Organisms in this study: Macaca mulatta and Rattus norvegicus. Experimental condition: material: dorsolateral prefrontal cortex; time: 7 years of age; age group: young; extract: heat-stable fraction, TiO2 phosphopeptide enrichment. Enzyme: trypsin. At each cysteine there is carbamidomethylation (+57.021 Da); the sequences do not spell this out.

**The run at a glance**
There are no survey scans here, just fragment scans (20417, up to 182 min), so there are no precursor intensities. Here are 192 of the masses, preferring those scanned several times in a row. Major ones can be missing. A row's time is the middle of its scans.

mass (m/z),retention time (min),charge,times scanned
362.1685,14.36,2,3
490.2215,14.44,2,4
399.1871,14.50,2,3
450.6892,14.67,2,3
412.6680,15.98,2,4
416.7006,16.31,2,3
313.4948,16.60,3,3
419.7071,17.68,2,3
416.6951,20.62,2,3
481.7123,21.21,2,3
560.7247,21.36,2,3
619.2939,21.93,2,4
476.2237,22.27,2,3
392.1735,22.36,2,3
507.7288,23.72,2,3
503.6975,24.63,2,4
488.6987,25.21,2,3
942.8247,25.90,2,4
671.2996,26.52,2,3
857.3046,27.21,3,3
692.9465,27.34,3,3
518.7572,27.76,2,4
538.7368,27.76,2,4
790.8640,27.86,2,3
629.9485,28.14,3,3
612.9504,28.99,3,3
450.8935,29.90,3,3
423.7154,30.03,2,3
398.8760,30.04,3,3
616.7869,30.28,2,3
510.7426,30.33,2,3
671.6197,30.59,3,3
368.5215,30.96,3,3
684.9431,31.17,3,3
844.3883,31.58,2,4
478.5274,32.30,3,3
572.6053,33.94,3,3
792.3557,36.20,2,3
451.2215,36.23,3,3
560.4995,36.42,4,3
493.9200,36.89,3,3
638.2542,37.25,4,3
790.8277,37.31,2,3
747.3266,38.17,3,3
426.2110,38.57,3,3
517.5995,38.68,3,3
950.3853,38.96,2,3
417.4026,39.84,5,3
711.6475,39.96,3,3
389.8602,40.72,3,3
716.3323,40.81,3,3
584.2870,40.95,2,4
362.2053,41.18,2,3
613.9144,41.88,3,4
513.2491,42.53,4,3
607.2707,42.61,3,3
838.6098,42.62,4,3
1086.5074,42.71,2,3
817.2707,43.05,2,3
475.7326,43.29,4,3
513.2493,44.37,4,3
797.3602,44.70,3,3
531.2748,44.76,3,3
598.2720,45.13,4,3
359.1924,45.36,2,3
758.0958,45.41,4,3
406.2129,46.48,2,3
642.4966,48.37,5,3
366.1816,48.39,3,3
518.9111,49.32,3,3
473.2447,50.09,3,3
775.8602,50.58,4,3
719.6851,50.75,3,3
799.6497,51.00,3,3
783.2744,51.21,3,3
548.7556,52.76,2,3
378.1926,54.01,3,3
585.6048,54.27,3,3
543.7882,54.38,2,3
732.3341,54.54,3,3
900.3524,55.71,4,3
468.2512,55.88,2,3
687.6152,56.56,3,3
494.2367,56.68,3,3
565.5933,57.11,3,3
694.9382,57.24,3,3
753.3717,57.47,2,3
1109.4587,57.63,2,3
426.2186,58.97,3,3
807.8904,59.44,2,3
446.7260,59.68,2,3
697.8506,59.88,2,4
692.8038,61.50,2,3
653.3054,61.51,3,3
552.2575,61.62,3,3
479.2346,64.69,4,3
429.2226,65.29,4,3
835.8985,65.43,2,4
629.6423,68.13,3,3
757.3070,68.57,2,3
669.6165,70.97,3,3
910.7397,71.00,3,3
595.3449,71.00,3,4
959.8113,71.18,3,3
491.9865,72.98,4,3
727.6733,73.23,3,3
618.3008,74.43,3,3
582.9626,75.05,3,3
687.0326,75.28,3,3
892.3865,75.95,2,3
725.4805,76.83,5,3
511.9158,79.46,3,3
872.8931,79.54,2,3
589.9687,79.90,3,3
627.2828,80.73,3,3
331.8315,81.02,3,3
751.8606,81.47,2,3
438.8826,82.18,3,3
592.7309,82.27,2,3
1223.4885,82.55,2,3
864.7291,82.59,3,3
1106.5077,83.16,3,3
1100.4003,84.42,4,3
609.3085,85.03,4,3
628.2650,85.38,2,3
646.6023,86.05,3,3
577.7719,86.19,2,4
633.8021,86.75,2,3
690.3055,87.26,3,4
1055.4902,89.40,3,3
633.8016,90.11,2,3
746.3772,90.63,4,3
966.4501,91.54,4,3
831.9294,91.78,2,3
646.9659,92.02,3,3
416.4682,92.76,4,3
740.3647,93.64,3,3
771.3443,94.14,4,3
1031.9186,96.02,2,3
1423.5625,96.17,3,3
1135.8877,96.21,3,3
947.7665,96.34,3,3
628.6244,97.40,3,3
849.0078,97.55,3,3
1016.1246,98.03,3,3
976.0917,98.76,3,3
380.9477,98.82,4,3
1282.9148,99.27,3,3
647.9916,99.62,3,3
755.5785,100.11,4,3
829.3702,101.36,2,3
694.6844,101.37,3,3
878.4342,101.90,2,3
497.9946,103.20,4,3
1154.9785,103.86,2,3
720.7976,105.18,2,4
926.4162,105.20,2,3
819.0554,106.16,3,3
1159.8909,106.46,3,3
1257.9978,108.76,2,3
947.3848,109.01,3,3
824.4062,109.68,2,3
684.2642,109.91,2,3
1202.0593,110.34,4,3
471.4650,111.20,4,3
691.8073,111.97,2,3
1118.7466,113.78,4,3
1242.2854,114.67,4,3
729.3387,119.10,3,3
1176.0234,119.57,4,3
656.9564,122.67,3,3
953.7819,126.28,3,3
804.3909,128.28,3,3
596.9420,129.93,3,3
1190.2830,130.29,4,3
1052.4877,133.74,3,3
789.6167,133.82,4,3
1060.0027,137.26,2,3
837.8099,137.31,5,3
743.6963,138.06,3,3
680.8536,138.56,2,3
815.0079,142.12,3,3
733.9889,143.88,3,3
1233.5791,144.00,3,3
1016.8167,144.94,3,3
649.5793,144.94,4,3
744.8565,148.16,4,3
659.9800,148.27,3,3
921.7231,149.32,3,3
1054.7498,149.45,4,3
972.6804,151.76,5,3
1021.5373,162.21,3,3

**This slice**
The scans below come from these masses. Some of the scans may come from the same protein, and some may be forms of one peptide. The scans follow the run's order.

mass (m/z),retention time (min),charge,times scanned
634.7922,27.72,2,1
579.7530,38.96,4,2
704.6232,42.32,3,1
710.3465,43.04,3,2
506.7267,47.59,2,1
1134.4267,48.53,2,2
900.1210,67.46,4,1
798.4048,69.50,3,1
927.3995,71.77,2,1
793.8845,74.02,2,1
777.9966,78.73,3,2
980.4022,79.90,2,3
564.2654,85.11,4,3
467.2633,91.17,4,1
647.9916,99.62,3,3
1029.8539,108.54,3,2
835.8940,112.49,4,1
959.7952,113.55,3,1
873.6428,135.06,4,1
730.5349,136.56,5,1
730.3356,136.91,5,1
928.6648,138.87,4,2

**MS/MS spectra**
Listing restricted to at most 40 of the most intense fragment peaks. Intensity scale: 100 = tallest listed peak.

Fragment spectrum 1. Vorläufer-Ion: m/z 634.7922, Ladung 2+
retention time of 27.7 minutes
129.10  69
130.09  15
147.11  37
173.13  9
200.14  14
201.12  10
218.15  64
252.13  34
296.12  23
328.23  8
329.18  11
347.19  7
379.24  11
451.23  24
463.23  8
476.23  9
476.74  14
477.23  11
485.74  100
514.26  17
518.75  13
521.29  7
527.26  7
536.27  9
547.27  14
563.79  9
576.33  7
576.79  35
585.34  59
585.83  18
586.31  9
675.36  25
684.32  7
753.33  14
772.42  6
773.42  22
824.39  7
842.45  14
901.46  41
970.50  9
Best match: VTS[Phospho]PEKAEEAK
Posterior probability: 0.99
Source protein: cAMP-regulated phosphoprotein 19 (Arpp19, Q712U5, Rattus norvegicus)
Matched peaks:
- 485.74: y9-H3PO4++
- 129.10: y1-H2O
- 218.15: y2
- 901.46: y8
- 147.11: y1
- 675.36: y6
- 451.23: y8++
- 130.09: y1-NH3
- 200.14: y2-H2O
- 547.27: y5
- 329.18: y3-H2O
- 477.23: b9-H3PO4++
- 201.12: b2
- 536.27: y10-H3PO4++
- 173.13: a2
- 476.23: y4
- 684.32: internal PEKAEE
- 347.19: y3

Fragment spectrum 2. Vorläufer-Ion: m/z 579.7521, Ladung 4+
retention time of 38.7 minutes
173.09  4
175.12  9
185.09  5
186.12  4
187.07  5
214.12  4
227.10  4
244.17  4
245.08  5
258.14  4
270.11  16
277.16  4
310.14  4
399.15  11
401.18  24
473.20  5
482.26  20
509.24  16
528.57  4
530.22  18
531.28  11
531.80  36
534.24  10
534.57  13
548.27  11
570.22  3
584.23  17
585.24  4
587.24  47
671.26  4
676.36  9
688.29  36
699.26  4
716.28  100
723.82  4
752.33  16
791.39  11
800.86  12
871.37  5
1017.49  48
Best match: REDEGEPGDEGQPEDKGSQEK
Posterior probability: 0.99
Source protein: Transcription elongation factor A like 6 (TCEAL6, F6V1R2)
Matched peaks:
- 716.28: b6
- 1017.49: y9
- 587.24: b5
- 688.29: a6
- 401.18: b3
- 530.22: b4
- 584.23: internal PGDEGQ
- 509.24: y9++
- 752.33: y14++
- 270.11: internal PGD
- 534.57: y15+++ 13C
- 800.86: y15++
- 399.15: internal EPGD
- 791.39: y7
- 548.27: y5
- 534.24: y15+++
- 676.36: y6
- 187.07: internal EG
- 245.08: internal ED
- 186.12: internal KG
- 227.10: internal EP
- 258.14: y2-H2O
- 723.82: y13++
- 699.26: b6-NH3

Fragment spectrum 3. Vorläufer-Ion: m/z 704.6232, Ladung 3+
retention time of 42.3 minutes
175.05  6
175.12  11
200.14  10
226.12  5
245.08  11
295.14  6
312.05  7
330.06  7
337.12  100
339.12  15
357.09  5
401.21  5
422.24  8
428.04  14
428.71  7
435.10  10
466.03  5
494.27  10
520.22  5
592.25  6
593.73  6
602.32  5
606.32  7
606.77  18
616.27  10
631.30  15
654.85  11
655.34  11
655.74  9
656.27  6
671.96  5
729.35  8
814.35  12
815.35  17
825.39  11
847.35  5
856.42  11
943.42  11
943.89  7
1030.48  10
Best match: KASDDSNEHSDVIDS[Phospho]QER
Posterior probability: 0.90
Source protein: Osteopontin isoform a (SPP1, F7F5M6)
Matched peaks:
- 175.12: y1
- 1030.48: y9-H3PO4
- 616.27: y5-H3PO4
- 200.14: b2
- 729.35: y6-H3PO4
- 593.73: b11++
- 671.96: prec-H3PO4+++
- 847.35: b8

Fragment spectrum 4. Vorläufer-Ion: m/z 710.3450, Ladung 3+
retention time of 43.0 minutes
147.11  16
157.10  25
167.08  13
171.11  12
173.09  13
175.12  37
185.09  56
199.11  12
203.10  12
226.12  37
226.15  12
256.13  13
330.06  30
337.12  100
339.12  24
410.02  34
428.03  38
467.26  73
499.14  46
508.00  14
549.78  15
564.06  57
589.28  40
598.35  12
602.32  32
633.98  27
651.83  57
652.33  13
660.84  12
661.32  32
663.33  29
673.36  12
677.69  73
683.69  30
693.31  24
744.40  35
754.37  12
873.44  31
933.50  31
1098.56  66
Best match: AASPAGPRRS[Phospho]PQEAAATPGTR
Posterior probability: 0.80
Other candidates: AAS[Phospho]PAGPRRSPQEAAATPGTR (0.10)
The fragments leave the site open.
Source protein: CRACD like (CRACDL, A0A1D5Q703)
Matched peaks (top candidate):
- 467.26: b10-H3PO4++
- 677.69: prec-H3PO4+++
- 1098.56: y11
- 175.12: y1
- 226.12: internal PAG
- 744.40: y8
- 602.32: y6
- 933.50: b10-H3PO4
- 873.44: y9
- 633.98: y18+++
- 693.31: b13++
- 549.78: y11++
- 256.13: internal ASP
- 673.36: y7

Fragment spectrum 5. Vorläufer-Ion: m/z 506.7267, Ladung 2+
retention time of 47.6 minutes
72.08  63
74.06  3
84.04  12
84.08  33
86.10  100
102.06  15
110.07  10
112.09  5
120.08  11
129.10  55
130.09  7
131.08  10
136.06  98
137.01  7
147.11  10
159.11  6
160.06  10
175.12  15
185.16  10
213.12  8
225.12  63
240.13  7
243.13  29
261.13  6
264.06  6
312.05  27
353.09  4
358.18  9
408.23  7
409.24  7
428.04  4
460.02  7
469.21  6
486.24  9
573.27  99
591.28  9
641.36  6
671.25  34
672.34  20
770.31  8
Best match: [Acetyl]-SLVSQNS[Phospho]R
Posterior probability: 0.98
Source protein: Melanoma-associated antigen E1 (Magee1, A1A5P9, Rattus norvegicus)
Matched peaks:
- 86.10: immonium L/I
- 573.27: y5-H3PO4
- 72.08: immonium V
- 225.12: b2-H2O
- 671.25: y5
- 243.13: b2
- 672.34: y6-H3PO4
- 102.06: a1
- 175.12: y1
- 84.04: immonium Q-NH3
- 486.24: y4-H3PO4
- 358.18: y3-H3PO4
- 770.31: y6
- 112.09: immonium R-NH3

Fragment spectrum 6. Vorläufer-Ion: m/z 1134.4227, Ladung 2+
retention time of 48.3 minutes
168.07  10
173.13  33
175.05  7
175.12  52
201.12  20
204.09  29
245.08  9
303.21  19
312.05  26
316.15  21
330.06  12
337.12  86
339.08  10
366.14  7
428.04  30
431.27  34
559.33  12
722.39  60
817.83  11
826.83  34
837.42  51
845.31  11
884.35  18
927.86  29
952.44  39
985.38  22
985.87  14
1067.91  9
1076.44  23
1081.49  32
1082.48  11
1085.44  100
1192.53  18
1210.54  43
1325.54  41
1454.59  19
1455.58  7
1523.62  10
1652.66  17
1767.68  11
Best match: SLDSDES[Phospho]EDEEDDYQQKR
Posterior probability: 0.99
Source protein: PDGFA associated protein 1 (PDAP1, F7BKG0)
Matched peaks:
- 1085.44: prec-H3PO4++
- 722.39: y5
- 175.12: y1
- 837.42: y6
- 1210.54: y9
- 1325.54: y10
- 952.44: y7
- 826.83: y13-H3PO4++
- 431.27: y3
- 173.13: a2
- 1081.49: y8
- 927.86: y15-H3PO4++
- 985.38: y16-H3PO4++
- 316.15: b3
- 201.12: b2
- 1454.59: y11
- 303.21: y2
- 1192.53: y9-H2O
- 884.35: y14-H3PO4++
- 1652.66: y13-H3PO4
- 559.33: y4
- 1767.68: y14-H3PO4
- 845.31: b8-H3PO4
- 1523.62: y12-H3PO4
- 245.08: internal DE

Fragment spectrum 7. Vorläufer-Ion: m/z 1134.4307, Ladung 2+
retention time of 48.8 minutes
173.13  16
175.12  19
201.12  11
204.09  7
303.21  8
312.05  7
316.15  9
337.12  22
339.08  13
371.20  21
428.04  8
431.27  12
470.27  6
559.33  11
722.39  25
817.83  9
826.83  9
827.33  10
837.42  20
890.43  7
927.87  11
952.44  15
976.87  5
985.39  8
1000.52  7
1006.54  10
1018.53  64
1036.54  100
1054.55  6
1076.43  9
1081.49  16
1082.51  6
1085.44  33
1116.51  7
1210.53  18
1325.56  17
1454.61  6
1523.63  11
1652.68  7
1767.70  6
The same precursor as scan 6. The peaks in common include scan 6's y4, y5, y6, y7, y8, y9, y10 and y11.
Best match: SLDSDES[Phospho]EDEEDDYQQKR
Posterior probability: 0.98
Source protein: PDGFA associated protein 1 (PDAP1, F7BKG0)
Matched peaks:
- 1085.44: prec-H3PO4++
- 722.39: y5
- 837.42: y6
- 175.12: y1
- 1210.53: y9
- 1325.56: y10
- 1081.49: y8
- 173.13: a2
- 952.44: y7
- 431.27: y3
- 201.12: b2
- 927.87: y15-H3PO4++
- 1523.63: y12-H3PO4
- 559.33: y4
- 827.33: y13-H3PO4++ 13C
- 316.15: b3
- 826.83: y13-H3PO4++
- 985.39: y16-H3PO4++
- 303.21: y2
- 1454.61: y11
- 1767.70: y14-H3PO4

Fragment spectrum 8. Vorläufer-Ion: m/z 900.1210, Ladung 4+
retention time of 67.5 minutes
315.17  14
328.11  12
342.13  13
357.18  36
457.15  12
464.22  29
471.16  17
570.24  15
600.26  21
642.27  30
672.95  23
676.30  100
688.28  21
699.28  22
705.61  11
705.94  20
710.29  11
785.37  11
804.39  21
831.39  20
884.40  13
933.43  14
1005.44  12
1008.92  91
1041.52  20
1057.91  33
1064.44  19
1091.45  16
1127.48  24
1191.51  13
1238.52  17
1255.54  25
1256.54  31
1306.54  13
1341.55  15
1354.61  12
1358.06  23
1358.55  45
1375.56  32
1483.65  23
Best match: NLENEGKPEDEVEPDDEGKS[Phospho]DEEEKPDMEGK
Posterior probability: 0.90
Source protein: Transcription elongation factor A like 6 (TCEAL6, F6V1R2)
Matched peaks:
- 676.30: y6
- 1008.92: y18-H3PO4++
- 1358.55: y24-H3PO4++ 13C
- 357.18: b3
- 1057.91: y18++
- 1375.56: y12-H3PO4
- 1256.54: b11 13C
- 642.27: internal PDDEGK
- 464.22: y4
- 1255.54: b11
- 1358.06: y24-H3PO4++
- 1483.65: b13
- 699.28: internal PEDEVE
- 804.39: y7
- 688.28: y12-H3PO4++
- 600.26: b5
- 705.94: y18+++ 13C
- 1238.52: b11-NH3
- 570.24: internal PEDEV
- 933.43: y8
- 315.17: y3-H2O
- 1306.54: y11
- 1191.51: y10
- 342.13: internal PED
- 1354.61: b12
- 457.15: internal EPDD
- 328.11: internal PDD
- 705.61: y18+++
- 785.37: b7

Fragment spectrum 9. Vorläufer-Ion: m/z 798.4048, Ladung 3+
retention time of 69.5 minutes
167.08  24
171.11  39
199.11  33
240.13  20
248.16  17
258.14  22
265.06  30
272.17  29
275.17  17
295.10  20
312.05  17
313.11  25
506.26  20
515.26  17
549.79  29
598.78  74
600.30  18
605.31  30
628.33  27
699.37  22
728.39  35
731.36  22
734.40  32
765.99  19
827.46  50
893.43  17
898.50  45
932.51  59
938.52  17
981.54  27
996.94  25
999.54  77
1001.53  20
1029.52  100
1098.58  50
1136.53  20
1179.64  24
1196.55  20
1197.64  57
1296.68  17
Best match: KVAGVDSAVATPTPS[Phospho]PTSTATVQK
Posterior probability: 0.90
Source protein: Protein CUSTOS (EGK_04277, G7N602)
Matched peaks:
- 999.54: b11
- 598.78: y11++
- 932.51: y9
- 1197.64: b13
- 1098.58: y11-H3PO4
- 827.46: b9
- 898.50: b10
- 171.11: internal VA
- 728.39: b8
- 199.11: internal TP
- 734.40: y7
- 265.06: internal PS[Phospho]
- 549.79: y11-H3PO4++
- 981.54: b11-H2O
- 1179.64: b13-H2O
- 258.14: y2-NH3
- 731.36: b15++
- 699.37: y14-H3PO4++
- 1196.55: y11
- 1001.53: y10-H3PO4
- 275.17: y2
- 1296.68: y13-H3PO4

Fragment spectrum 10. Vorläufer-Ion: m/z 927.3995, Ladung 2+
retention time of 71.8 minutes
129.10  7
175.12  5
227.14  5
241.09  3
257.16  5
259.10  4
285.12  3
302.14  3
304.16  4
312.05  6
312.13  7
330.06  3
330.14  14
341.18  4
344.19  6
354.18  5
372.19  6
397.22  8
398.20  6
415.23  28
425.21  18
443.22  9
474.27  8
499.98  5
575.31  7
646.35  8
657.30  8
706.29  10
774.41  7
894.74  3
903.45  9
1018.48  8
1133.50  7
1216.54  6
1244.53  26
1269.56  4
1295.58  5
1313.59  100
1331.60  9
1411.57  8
Best match: ASGGGIPT[Phospho]DDEQATGLER
Posterior probability: 0.99
Source protein: Cytochrome c oxidase subunit 5B, mitochondrial (LOC707227, A0A5F8A157)
Matched peaks:
- 1313.59: y12-H3PO4
- 415.23: a6
- 425.21: b6-H2O
- 330.14: b5
- 706.29: y12++
- 903.45: y8
- 443.22: b6
- 657.30: y12-H3PO4++
- 1018.48: y9
- 1411.57: y12
- 474.27: y4
- 646.35: y6
- 774.41: y7
- 312.13: b5-H2O
- 575.31: y5
- 1133.50: y10
- 1216.54: y11-H3PO4
- 175.12: y1
- 259.10: internal SGGG
- 304.16: y2
- 302.14: a5

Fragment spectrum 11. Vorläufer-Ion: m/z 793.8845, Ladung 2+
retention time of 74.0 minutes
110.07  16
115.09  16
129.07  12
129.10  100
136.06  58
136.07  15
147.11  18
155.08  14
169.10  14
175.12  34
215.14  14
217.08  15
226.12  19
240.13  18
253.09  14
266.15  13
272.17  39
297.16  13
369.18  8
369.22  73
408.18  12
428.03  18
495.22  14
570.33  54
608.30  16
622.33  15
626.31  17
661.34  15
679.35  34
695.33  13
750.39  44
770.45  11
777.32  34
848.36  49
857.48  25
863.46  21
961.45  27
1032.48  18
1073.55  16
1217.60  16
Best match: LSEGPAAIAGPSS[Phospho]PPR
Posterior probability: 0.85
Other candidates: LSEGPAAIAGPS[Phospho]SPPR (0.15)
The fragments leave the site open.
Source protein: AP-4 complex accessory subunit RUSC2 (RUSC2, H9G2J6)
Matched peaks (top candidate):
- 369.22: y3
- 848.36: y8
- 750.39: y8-H3PO4
- 272.17: y2
- 777.32: y7
- 679.35: y7-H3PO4
- 175.12: y1
- 961.45: y9
- 863.46: y9-H3PO4
- 226.12: internal GPA
- 240.13: internal PAA
- 1032.48: y10
- 626.31: b7
- 608.30: b7-H2O
- 1217.60: b14-H3PO4
- 622.33: y6-H3PO4
- 217.08: internal SE
- 155.08: internal GP
- 169.10: internal PA
- 297.16: internal GPAA
- 129.07: internal AG

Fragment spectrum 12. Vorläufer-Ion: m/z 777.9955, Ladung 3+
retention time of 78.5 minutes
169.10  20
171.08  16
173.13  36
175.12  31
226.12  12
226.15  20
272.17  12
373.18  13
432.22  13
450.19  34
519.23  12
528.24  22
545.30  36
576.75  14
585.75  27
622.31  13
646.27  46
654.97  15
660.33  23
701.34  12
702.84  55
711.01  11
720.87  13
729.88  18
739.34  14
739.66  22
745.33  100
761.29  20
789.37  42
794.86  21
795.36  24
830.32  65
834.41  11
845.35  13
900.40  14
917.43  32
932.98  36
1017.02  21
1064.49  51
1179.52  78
Best match: TDRGTDDS[Phospho]PKDFQEDLQER
Posterior probability: 0.99
Source protein: Transcription elongation factor A like 6 (TCEAL6, F6V1R2)
Matched peaks:
- 745.33: prec-H3PO4+++
- 1179.52: y9
- 830.32: b8-H3PO4
- 702.84: y11++
- 1064.49: y8
- 646.27: b6
- 789.37: y6
- 545.30: y4
- 917.43: y7
- 175.12: y1
- 585.75: b11-H3PO4++
- 795.36: y13-H3PO4++ 13C
- 660.33: y5
- 528.24: b10-H3PO4++
- 794.86: y13-H3PO4++
- 226.15: internal PK
- 761.29: b7
- 900.40: y7-NH3
- 373.18: b3
- 845.35: b15-H3PO4++
- 432.22: y3

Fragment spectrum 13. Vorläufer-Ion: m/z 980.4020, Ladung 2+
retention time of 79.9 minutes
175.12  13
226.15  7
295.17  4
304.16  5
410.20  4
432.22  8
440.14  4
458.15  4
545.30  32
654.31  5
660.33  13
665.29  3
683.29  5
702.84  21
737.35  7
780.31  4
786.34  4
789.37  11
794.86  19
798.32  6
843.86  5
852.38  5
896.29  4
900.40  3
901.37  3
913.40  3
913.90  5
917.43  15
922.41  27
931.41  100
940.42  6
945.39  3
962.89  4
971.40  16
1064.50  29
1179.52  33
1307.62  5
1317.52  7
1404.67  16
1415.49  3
Against scan 12, this peptide measures about 372.18 Da lighter. Shared peaks include that scan's y3, y4, y5, y6, y7, y8, y9 and y11++.
Best match: GTDDS[Phospho]PKDFQEDLQER
Posterior probability: 0.99
Source protein: Transcription elongation factor A like 6 (TCEAL6, F6V1R2)
Matched peaks:
- 931.41: prec-H3PO4++
- 1179.52: y9
- 545.30: y4
- 1064.50: y8
- 702.84: y11++
- 794.86: y13-H3PO4++
- 1404.67: y11
- 971.40: prec-H2O++
- 917.43: y7
- 175.12: y1
- 660.33: y5
- 789.37: y6
- 432.22: y3
- 1317.52: b12-H3PO4
- 226.15: internal PK
- 737.35: y12-H3PO4++
- 798.32: b8-H3PO4
- 683.29: b7-H3PO4
- 1307.62: y10
- 304.16: y2
- 654.31: y10++
- 852.38: y14-H3PO4++
- 786.34: y12++
- 458.15: b5-H3PO4
- 440.14: b8-NH3++
- 896.29: b8
- 945.39: b9-H3PO4
- 1415.49: b12
- 900.40: y7-NH3
- 901.37: y14++

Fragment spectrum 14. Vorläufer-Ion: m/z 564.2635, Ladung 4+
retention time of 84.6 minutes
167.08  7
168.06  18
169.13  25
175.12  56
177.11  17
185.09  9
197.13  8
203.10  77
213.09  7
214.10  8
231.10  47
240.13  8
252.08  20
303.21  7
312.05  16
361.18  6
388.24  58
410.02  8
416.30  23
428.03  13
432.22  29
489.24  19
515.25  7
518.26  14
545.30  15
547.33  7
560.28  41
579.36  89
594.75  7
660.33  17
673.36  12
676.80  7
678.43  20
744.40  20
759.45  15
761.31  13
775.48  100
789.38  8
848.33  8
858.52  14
Best match: TDRGTDDSPKDFQEDLQER as its M+2 isotope
Posterior probability: 0.90
Source protein: Transcription elongation factor A like 6 (TCEAL6, F6V1R2)
Matched peaks:
- 175.12: y1
- 432.22: y3
- 660.33: y5
- 545.30: y4
- 761.31: b7
- 789.38: y6
- 848.33: b8
- 594.75: b11++

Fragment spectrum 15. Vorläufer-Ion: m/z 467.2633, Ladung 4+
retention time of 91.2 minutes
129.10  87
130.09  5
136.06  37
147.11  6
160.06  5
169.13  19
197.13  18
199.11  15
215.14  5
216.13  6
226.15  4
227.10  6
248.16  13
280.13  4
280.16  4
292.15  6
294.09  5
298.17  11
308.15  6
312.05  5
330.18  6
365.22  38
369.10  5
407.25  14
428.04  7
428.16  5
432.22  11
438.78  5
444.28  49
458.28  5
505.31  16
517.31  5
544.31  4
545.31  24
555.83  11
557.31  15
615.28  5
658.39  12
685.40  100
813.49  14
Best match: SKS[Phospho]FLITPVKPAVDRK
Posterior probability: 0.95
Source protein: CRACD like (CRACDL, A0A1D5Q703)
Matched peaks:
- 685.40: y6
- 129.10: y1-H2O
- 545.31: b5-H3PO4
- 505.31: y9++
- 199.11: b2-NH3
- 407.25: y7++
- 813.49: y7
- 658.39: b6-H3PO4
- 555.83: y10++
- 432.22: b4-H3PO4
- 298.17: internal TPV
- 147.11: y1
- 216.13: b2
- 130.09: y1-NH3
- 517.31: y4
- 428.16: internal S[Phospho]FL
- 280.16: internal TPV-H2O

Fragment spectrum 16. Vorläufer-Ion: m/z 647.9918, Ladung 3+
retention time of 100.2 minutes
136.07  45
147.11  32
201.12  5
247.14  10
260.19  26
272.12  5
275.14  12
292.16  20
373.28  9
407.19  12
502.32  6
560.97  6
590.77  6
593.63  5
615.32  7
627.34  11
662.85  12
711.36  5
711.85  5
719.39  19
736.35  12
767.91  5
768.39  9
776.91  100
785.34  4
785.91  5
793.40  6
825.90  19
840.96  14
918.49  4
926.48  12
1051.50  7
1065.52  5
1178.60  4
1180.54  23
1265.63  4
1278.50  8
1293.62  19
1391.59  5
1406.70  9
Best match: YKDIIRQPS[Phospho]EEEIIK as its M+1 isotope
Posterior probability: 0.90
Source protein: Astrocytic phosphoprotein PEA-15 (Pea15, Q5U318, Rattus norvegicus)
Matched peaks:
- 136.07: immonium Y
- 147.11: y1
- 260.19: y2
- 292.16: b2
- 275.14: b2-NH3
- 926.48: y8-H3PO4
- 407.19: b3
- 373.28: y3
- 502.32: y4

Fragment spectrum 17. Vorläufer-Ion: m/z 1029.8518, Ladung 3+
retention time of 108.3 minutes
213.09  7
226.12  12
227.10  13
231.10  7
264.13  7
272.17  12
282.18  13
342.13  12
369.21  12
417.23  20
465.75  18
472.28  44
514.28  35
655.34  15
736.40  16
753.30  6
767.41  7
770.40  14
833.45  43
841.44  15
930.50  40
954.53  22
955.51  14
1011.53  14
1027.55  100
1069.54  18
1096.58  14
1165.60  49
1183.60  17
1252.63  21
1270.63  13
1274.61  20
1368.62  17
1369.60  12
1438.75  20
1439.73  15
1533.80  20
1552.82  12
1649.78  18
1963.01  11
Best match: LEKEQAAALGPASATPALSSS[Phospho]PPPPSTLYR
Posterior probability: 0.85
Source protein: Neuronal tyrosine-phosphorylated phosphoinositide-3-kinase adaptor 2 (NYAP2, A0A1D5QY88)
Matched peaks:
- 1027.55: y9
- 833.45: y7
- 930.50: y8
- 514.28: y9++
- 954.53: b9
- 1438.75: b15
- 417.23: y7++
- 1649.78: y15
- 465.75: y8++
- 1368.62: y12
- 1183.60: y11-H3PO4
- 736.40: y6
- 841.44: b8
- 1096.58: y10-H3PO4
- 770.40: b7
- 1270.63: y12-H3PO4
- 282.18: internal PAL
- 226.12: internal GPA
- 369.21: internal PALS
- 1963.01: b21-H3PO4

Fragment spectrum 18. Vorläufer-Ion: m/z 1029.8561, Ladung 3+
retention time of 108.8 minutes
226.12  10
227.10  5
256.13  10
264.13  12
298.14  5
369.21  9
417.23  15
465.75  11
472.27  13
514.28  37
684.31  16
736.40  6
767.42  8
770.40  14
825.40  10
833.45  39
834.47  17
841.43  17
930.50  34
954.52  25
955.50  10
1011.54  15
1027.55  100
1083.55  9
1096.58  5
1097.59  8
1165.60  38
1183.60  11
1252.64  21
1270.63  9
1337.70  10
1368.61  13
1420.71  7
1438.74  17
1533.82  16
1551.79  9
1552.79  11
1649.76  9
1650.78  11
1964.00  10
The same precursor as scan 17. Recurring here: scan 17's y7, y7++, y8, y8++, y9, y9++, y12 and y15.
Best match: LEKEQAAALGPASATPALSSS[Phospho]PPPPSTLYR
Posterior probability: 0.85
Source protein: Neuronal tyrosine-phosphorylated phosphoinositide-3-kinase adaptor 2 (NYAP2, A0A1D5QY88)
Matched peaks:
- 1027.55: y9
- 833.45: y7
- 514.28: y9++
- 930.50: y8
- 954.52: b9
- 841.43: b8
- 1438.74: b15
- 1011.54: b10
- 417.23: y7++
- 770.40: b7
- 1368.61: y12
- 1183.60: y11-H3PO4
- 1552.79: y15-H3PO4 13C
- 1650.78: y15 13C
- 465.75: y8++
- 256.13: internal PAS
- 226.12: internal GPA
- 1337.70: b14
- 825.40: y15++
- 1270.63: y12-H3PO4
- 1551.79: y15-H3PO4
- 1649.76: y15
- 369.21: internal PALS
- 736.40: y6
- 1096.58: y10-H3PO4

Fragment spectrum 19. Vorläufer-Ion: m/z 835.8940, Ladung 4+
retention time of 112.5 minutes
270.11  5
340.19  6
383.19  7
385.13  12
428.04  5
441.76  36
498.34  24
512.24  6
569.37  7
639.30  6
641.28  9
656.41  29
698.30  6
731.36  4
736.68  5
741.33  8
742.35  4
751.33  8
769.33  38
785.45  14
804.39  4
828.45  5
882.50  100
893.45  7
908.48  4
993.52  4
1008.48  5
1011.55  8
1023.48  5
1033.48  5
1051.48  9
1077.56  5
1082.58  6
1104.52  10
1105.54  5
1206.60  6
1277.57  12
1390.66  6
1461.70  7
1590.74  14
Best match: AS[Phospho]LEEEGAPGDDPSGRPATPELAEPESAPILR as its M+2 isotope
Posterior probability: 0.65
Other candidates: ASLEEEGAPGDDPSGRPAT[Phospho]PELAEPESAPILR as its M+2 isotope (0.15); ASLEEEGAPGDDPS[Phospho]GRPATPELAEPESAPILR as its M+2 isotope (0.10)
The fragments leave the site open.
Source protein: CRACD like (CRACDL, A0A1D5Q703)
Matched peaks (top candidate):
- 882.50: y8
- 769.33: b8-H3PO4
- 441.76: y8++
- 656.41: y6
- 498.34: y4
- 785.45: y7
- 385.13: internal PGDD
- 641.28: b6-H3PO4
- 1011.55: y9
- 569.37: y5
- 383.19: b4-H3PO4
- 698.30: b7-H3PO4
- 340.19: internal PEL
- 1082.58: y10
- 512.24: b5-H3PO4
- 270.11: internal PGD

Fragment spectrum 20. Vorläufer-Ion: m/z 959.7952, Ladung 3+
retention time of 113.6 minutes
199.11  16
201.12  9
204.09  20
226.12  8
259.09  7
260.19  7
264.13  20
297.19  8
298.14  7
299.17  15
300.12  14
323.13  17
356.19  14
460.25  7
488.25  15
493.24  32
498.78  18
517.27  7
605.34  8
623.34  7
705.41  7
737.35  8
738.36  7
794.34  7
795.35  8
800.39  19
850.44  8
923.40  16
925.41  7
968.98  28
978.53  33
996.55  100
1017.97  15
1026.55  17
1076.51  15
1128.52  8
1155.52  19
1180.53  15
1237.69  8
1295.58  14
Best match: GLQGPGLGYPTSS[Phospho]TEDLQPGHSSASLIK
Posterior probability: 0.30
Other candidates: GLQGPGLGYPTS[Phospho]STEDLQPGHSSASLIK (0.30); GLQGPGLGYPTSST[Phospho]EDLQPGHSSASLIK (0.15); GLQGPGLGYPT[Phospho]SSTEDLQPGHSSASLIK (0.15)
The fragments leave the site open.
Source protein: KIAA1549 (KIAA1549, F7HS00)
Matched peaks (top candidate):
- 996.55: y10
- 978.53: y10-H2O
- 493.24: b6-NH3
- 968.98: y19-H3PO4++
- 498.78: y10++
- 199.11: internal PT
- 1017.97: y19++
- 488.25: internal PGLGY
- 299.17: b3
- 356.19: b4
- 1295.58: b13
- 201.12: internal SL
- 605.34: b7-H2O
- 226.12: internal QP
- 1237.69: y12
- 705.41: y7
- 260.19: y2
- 623.34: b7

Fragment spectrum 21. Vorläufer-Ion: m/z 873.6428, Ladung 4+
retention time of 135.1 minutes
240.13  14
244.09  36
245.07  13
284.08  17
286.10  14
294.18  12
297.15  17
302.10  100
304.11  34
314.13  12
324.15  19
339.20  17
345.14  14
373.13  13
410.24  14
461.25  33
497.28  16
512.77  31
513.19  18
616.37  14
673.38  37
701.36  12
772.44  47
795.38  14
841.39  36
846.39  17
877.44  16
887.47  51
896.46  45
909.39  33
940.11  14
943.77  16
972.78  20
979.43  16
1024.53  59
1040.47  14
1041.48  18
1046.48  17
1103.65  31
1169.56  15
Best match: GEDAGM[Oxidation]SSEDDGLPRS[Phospho]PPEMSLLHDVGPGTTIK
Posterior probability: 0.55
Other candidates: GEDAGM[Oxidation]S[Phospho]SEDDGLPRSPPEMSLLHDVGPGTTIK (0.15); GEDAGM[Oxidation]SS[Phospho]EDDGLPRSPPEMSLLHDVGPGTTIK (0.10); GEDAGMS[Phospho]SEDDGLPRSPPEM[Oxidation]SLLHDVGPGTTIK (0.05)
The fragments leave the site open.
Source protein: CRACD like (CRACDL, A0A1D5Q703)
Matched peaks (top candidate):
- 302.10: b3
- 1024.53: y10
- 887.47: y9
- 772.44: y8
- 896.46: y17++
- 673.38: y7
- 244.09: internal DAG
- 304.11: internal SSE
- 512.77: y10++
- 324.15: internal PPE
- 513.19: b6-CH4SO
- 284.08: b3-H2O
- 616.37: y6
- 1040.47: y29+++
- 286.10: internal SSE-H2O
- 345.14: a4
- 245.07: internal ED
- 373.13: b4

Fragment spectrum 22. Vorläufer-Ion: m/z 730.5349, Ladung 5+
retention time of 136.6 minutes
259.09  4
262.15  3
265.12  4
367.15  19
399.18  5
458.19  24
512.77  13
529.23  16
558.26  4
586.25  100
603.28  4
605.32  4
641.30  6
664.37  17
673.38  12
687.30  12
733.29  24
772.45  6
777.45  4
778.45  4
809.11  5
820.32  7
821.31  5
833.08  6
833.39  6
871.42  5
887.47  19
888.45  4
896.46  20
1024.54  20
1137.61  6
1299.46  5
Best match: RGEDAGM[Oxidation]SSEDDGLPRS[Phospho]PPEMSLLHDVGPGTTIK as its M+1 isotope
Posterior probability: 0.70
Other candidates: RGEDAGM[Oxidation]SS[Phospho]EDDGLPRSPPEMSLLHDVGPGTTIK as its M+1 isotope (0.15)
The fragments leave the site open.
Source protein: CRACD like (CRACDL, A0A1D5Q703)
Matched peaks (top candidate):
- 586.25: b6
- 458.19: b4
- 733.29: b7
- 896.46: y17++
- 1024.54: y10
- 367.15: b7++
- 887.47: y9
- 529.23: b5
- 512.77: y10++
- 673.38: y7
- 820.32: b8
- 772.45: y8
- 1137.61: y11
- 833.08: y23+++
- 265.12: b5++

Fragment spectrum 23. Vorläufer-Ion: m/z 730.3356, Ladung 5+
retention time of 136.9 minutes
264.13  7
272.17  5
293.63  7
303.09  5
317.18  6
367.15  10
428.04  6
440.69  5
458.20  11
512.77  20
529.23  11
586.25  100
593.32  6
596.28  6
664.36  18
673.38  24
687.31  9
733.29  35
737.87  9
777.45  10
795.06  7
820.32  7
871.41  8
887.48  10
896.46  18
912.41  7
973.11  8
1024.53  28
Best match: RGEDAGM[Oxidation]SSEDDGLPRS[Phospho]PPEMSLLHDVGPGTTIK
Posterior probability: 0.65
Other candidates: RGEDAGM[Oxidation]SS[Phospho]EDDGLPRSPPEMSLLHDVGPGTTIK (0.20)
The fragments leave the site open.
Source protein: CRACD like (CRACDL, A0A1D5Q703)
Matched peaks (top candidate):
- 586.25: b6
- 733.29: b7
- 1024.53: y10
- 673.38: y7
- 512.77: y10++
- 896.46: y17++
- 458.20: b4
- 529.23: b5
- 887.48: y9
- 367.15: b7++
- 871.41: y24+++
- 293.63: b6++
- 820.32: b8

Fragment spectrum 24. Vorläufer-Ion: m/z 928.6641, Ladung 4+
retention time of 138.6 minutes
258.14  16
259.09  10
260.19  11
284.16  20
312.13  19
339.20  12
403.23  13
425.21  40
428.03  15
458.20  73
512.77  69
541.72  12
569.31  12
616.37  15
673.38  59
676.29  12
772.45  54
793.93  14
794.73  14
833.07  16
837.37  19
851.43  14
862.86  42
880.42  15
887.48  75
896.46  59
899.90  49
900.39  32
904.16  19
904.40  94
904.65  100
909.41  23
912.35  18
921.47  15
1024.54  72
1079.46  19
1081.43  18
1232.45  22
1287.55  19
Best match: RGEDAGMS[Phospho]SEDDGLPRS[Phospho]PPEMSLLHDVGPGTTIK
Posterior probability: 0.45
Other candidates: RGEDAGMSS[Phospho]EDDGLPRS[Phospho]PPEMSLLHDVGPGTTIK (0.40)
The fragments leave the site open.
Source protein: CRACD like (CRACDL, A0A1D5Q703)
Matched peaks (top candidate):
- 887.48: y9
- 458.20: b4
- 1024.54: y10
- 512.77: y10++
- 896.46: y17++
- 673.38: y7
- 772.45: y8
- 1232.45: b12-H3PO4
- 904.16: prec-H3PO4++++
- 833.07: y23+++
- 616.37: y6
- 794.73: y22+++
- 569.31: y11++
- 260.19: y2

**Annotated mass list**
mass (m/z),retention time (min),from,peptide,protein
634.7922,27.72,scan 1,VTS[Phospho]PEKAEEAK,Arpp19
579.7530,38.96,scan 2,REDEGEPGDEGQPEDKGSQEK,TCEAL6
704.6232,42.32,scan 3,KASDDSNEHSDVIDS[Phospho]QER,SPP1
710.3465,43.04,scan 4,AASPAGPRRS[Phospho]PQEAAATPGTR (site uncertain),CRACDL
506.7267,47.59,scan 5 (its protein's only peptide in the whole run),[Acetyl]-SLVSQNS[Phospho]R,Magee1 (rests on one peptide)
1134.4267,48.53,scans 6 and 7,SLDSDES[Phospho]EDEEDDYQQKR,PDAP1
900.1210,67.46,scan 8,NLENEGKPEDEVEPDDEGKS[Phospho]DEEEKPDMEGK,TCEAL6
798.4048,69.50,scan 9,KVAGVDSAVATPTPS[Phospho]PTSTATVQK,Protein CUSTOS (G7N602)
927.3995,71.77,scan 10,ASGGGIPT[Phospho]DDEQATGLER,"Cytochrome c oxidase subunit 5B, mitochondrial (A0A5F8A157)"
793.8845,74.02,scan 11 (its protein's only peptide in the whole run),LSEGPAAIAGPSS[Phospho]PPR (site uncertain),RUSC2 (rests on one peptide)
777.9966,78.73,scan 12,TDRGTDDS[Phospho]PKDFQEDLQER,TCEAL6
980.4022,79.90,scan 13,GTDDS[Phospho]PKDFQEDLQER,TCEAL6
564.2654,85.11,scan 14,TDRGTDDSPKDFQEDLQER as its M+2 isotope,TCEAL6
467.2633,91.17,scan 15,SKS[Phospho]FLITPVKPAVDRK,CRACDL
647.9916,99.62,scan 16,YKDIIRQPS[Phospho]EEEIIK as its M+1 isotope,Pea15
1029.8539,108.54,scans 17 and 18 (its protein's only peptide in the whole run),LEKEQAAALGPASATPALSSS[Phospho]PPPPSTLYR,NYAP2 (rests on one peptide)
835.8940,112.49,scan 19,AS[Phospho]LEEEGAPGDDPSGRPATPELAEPESAPILR as its M+2 isotope (site uncertain),CRACDL
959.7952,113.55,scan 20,GLQGPGLGYPTSS[Phospho]TEDLQPGHSSASLIK (site uncertain),KIAA1549 (F7HS00)
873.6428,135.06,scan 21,GEDAGM[Oxidation]SSEDDGLPRS[Phospho]PPEMSLLHDVGPGTTIK (site uncertain),CRACDL
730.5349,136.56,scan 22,RGEDAGM[Oxidation]SSEDDGLPRS[Phospho]PPEMSLLHDVGPGTTIK as its M+1 isotope (site uncertain),CRACDL
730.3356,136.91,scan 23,RGEDAGM[Oxidation]SSEDDGLPRS[Phospho]PPEMSLLHDVGPGTTIK (site uncertain),CRACDL
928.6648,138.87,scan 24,RGEDAGMS[Phospho]SEDDGLPRS[Phospho]PPEMSLLHDVGPGTTIK (site uncertain),CRACDL

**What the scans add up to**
- Scans 2, 8, 12, 13 and 14: 4 peptides of Transcription elongation factor A like 6 (TCEAL6, F6V1R2). These scans cover residues 11-41, 48-68 and 114-132 of its 200 residues.
- Scans 4, 15, 19, 21, 22, 23 and 24: 5 peptides of CRACD like (CRACDL, A0A1D5Q703). These scans cover residues 175-208, 348-379, 743-763 and 972-987 of its 1055 residues.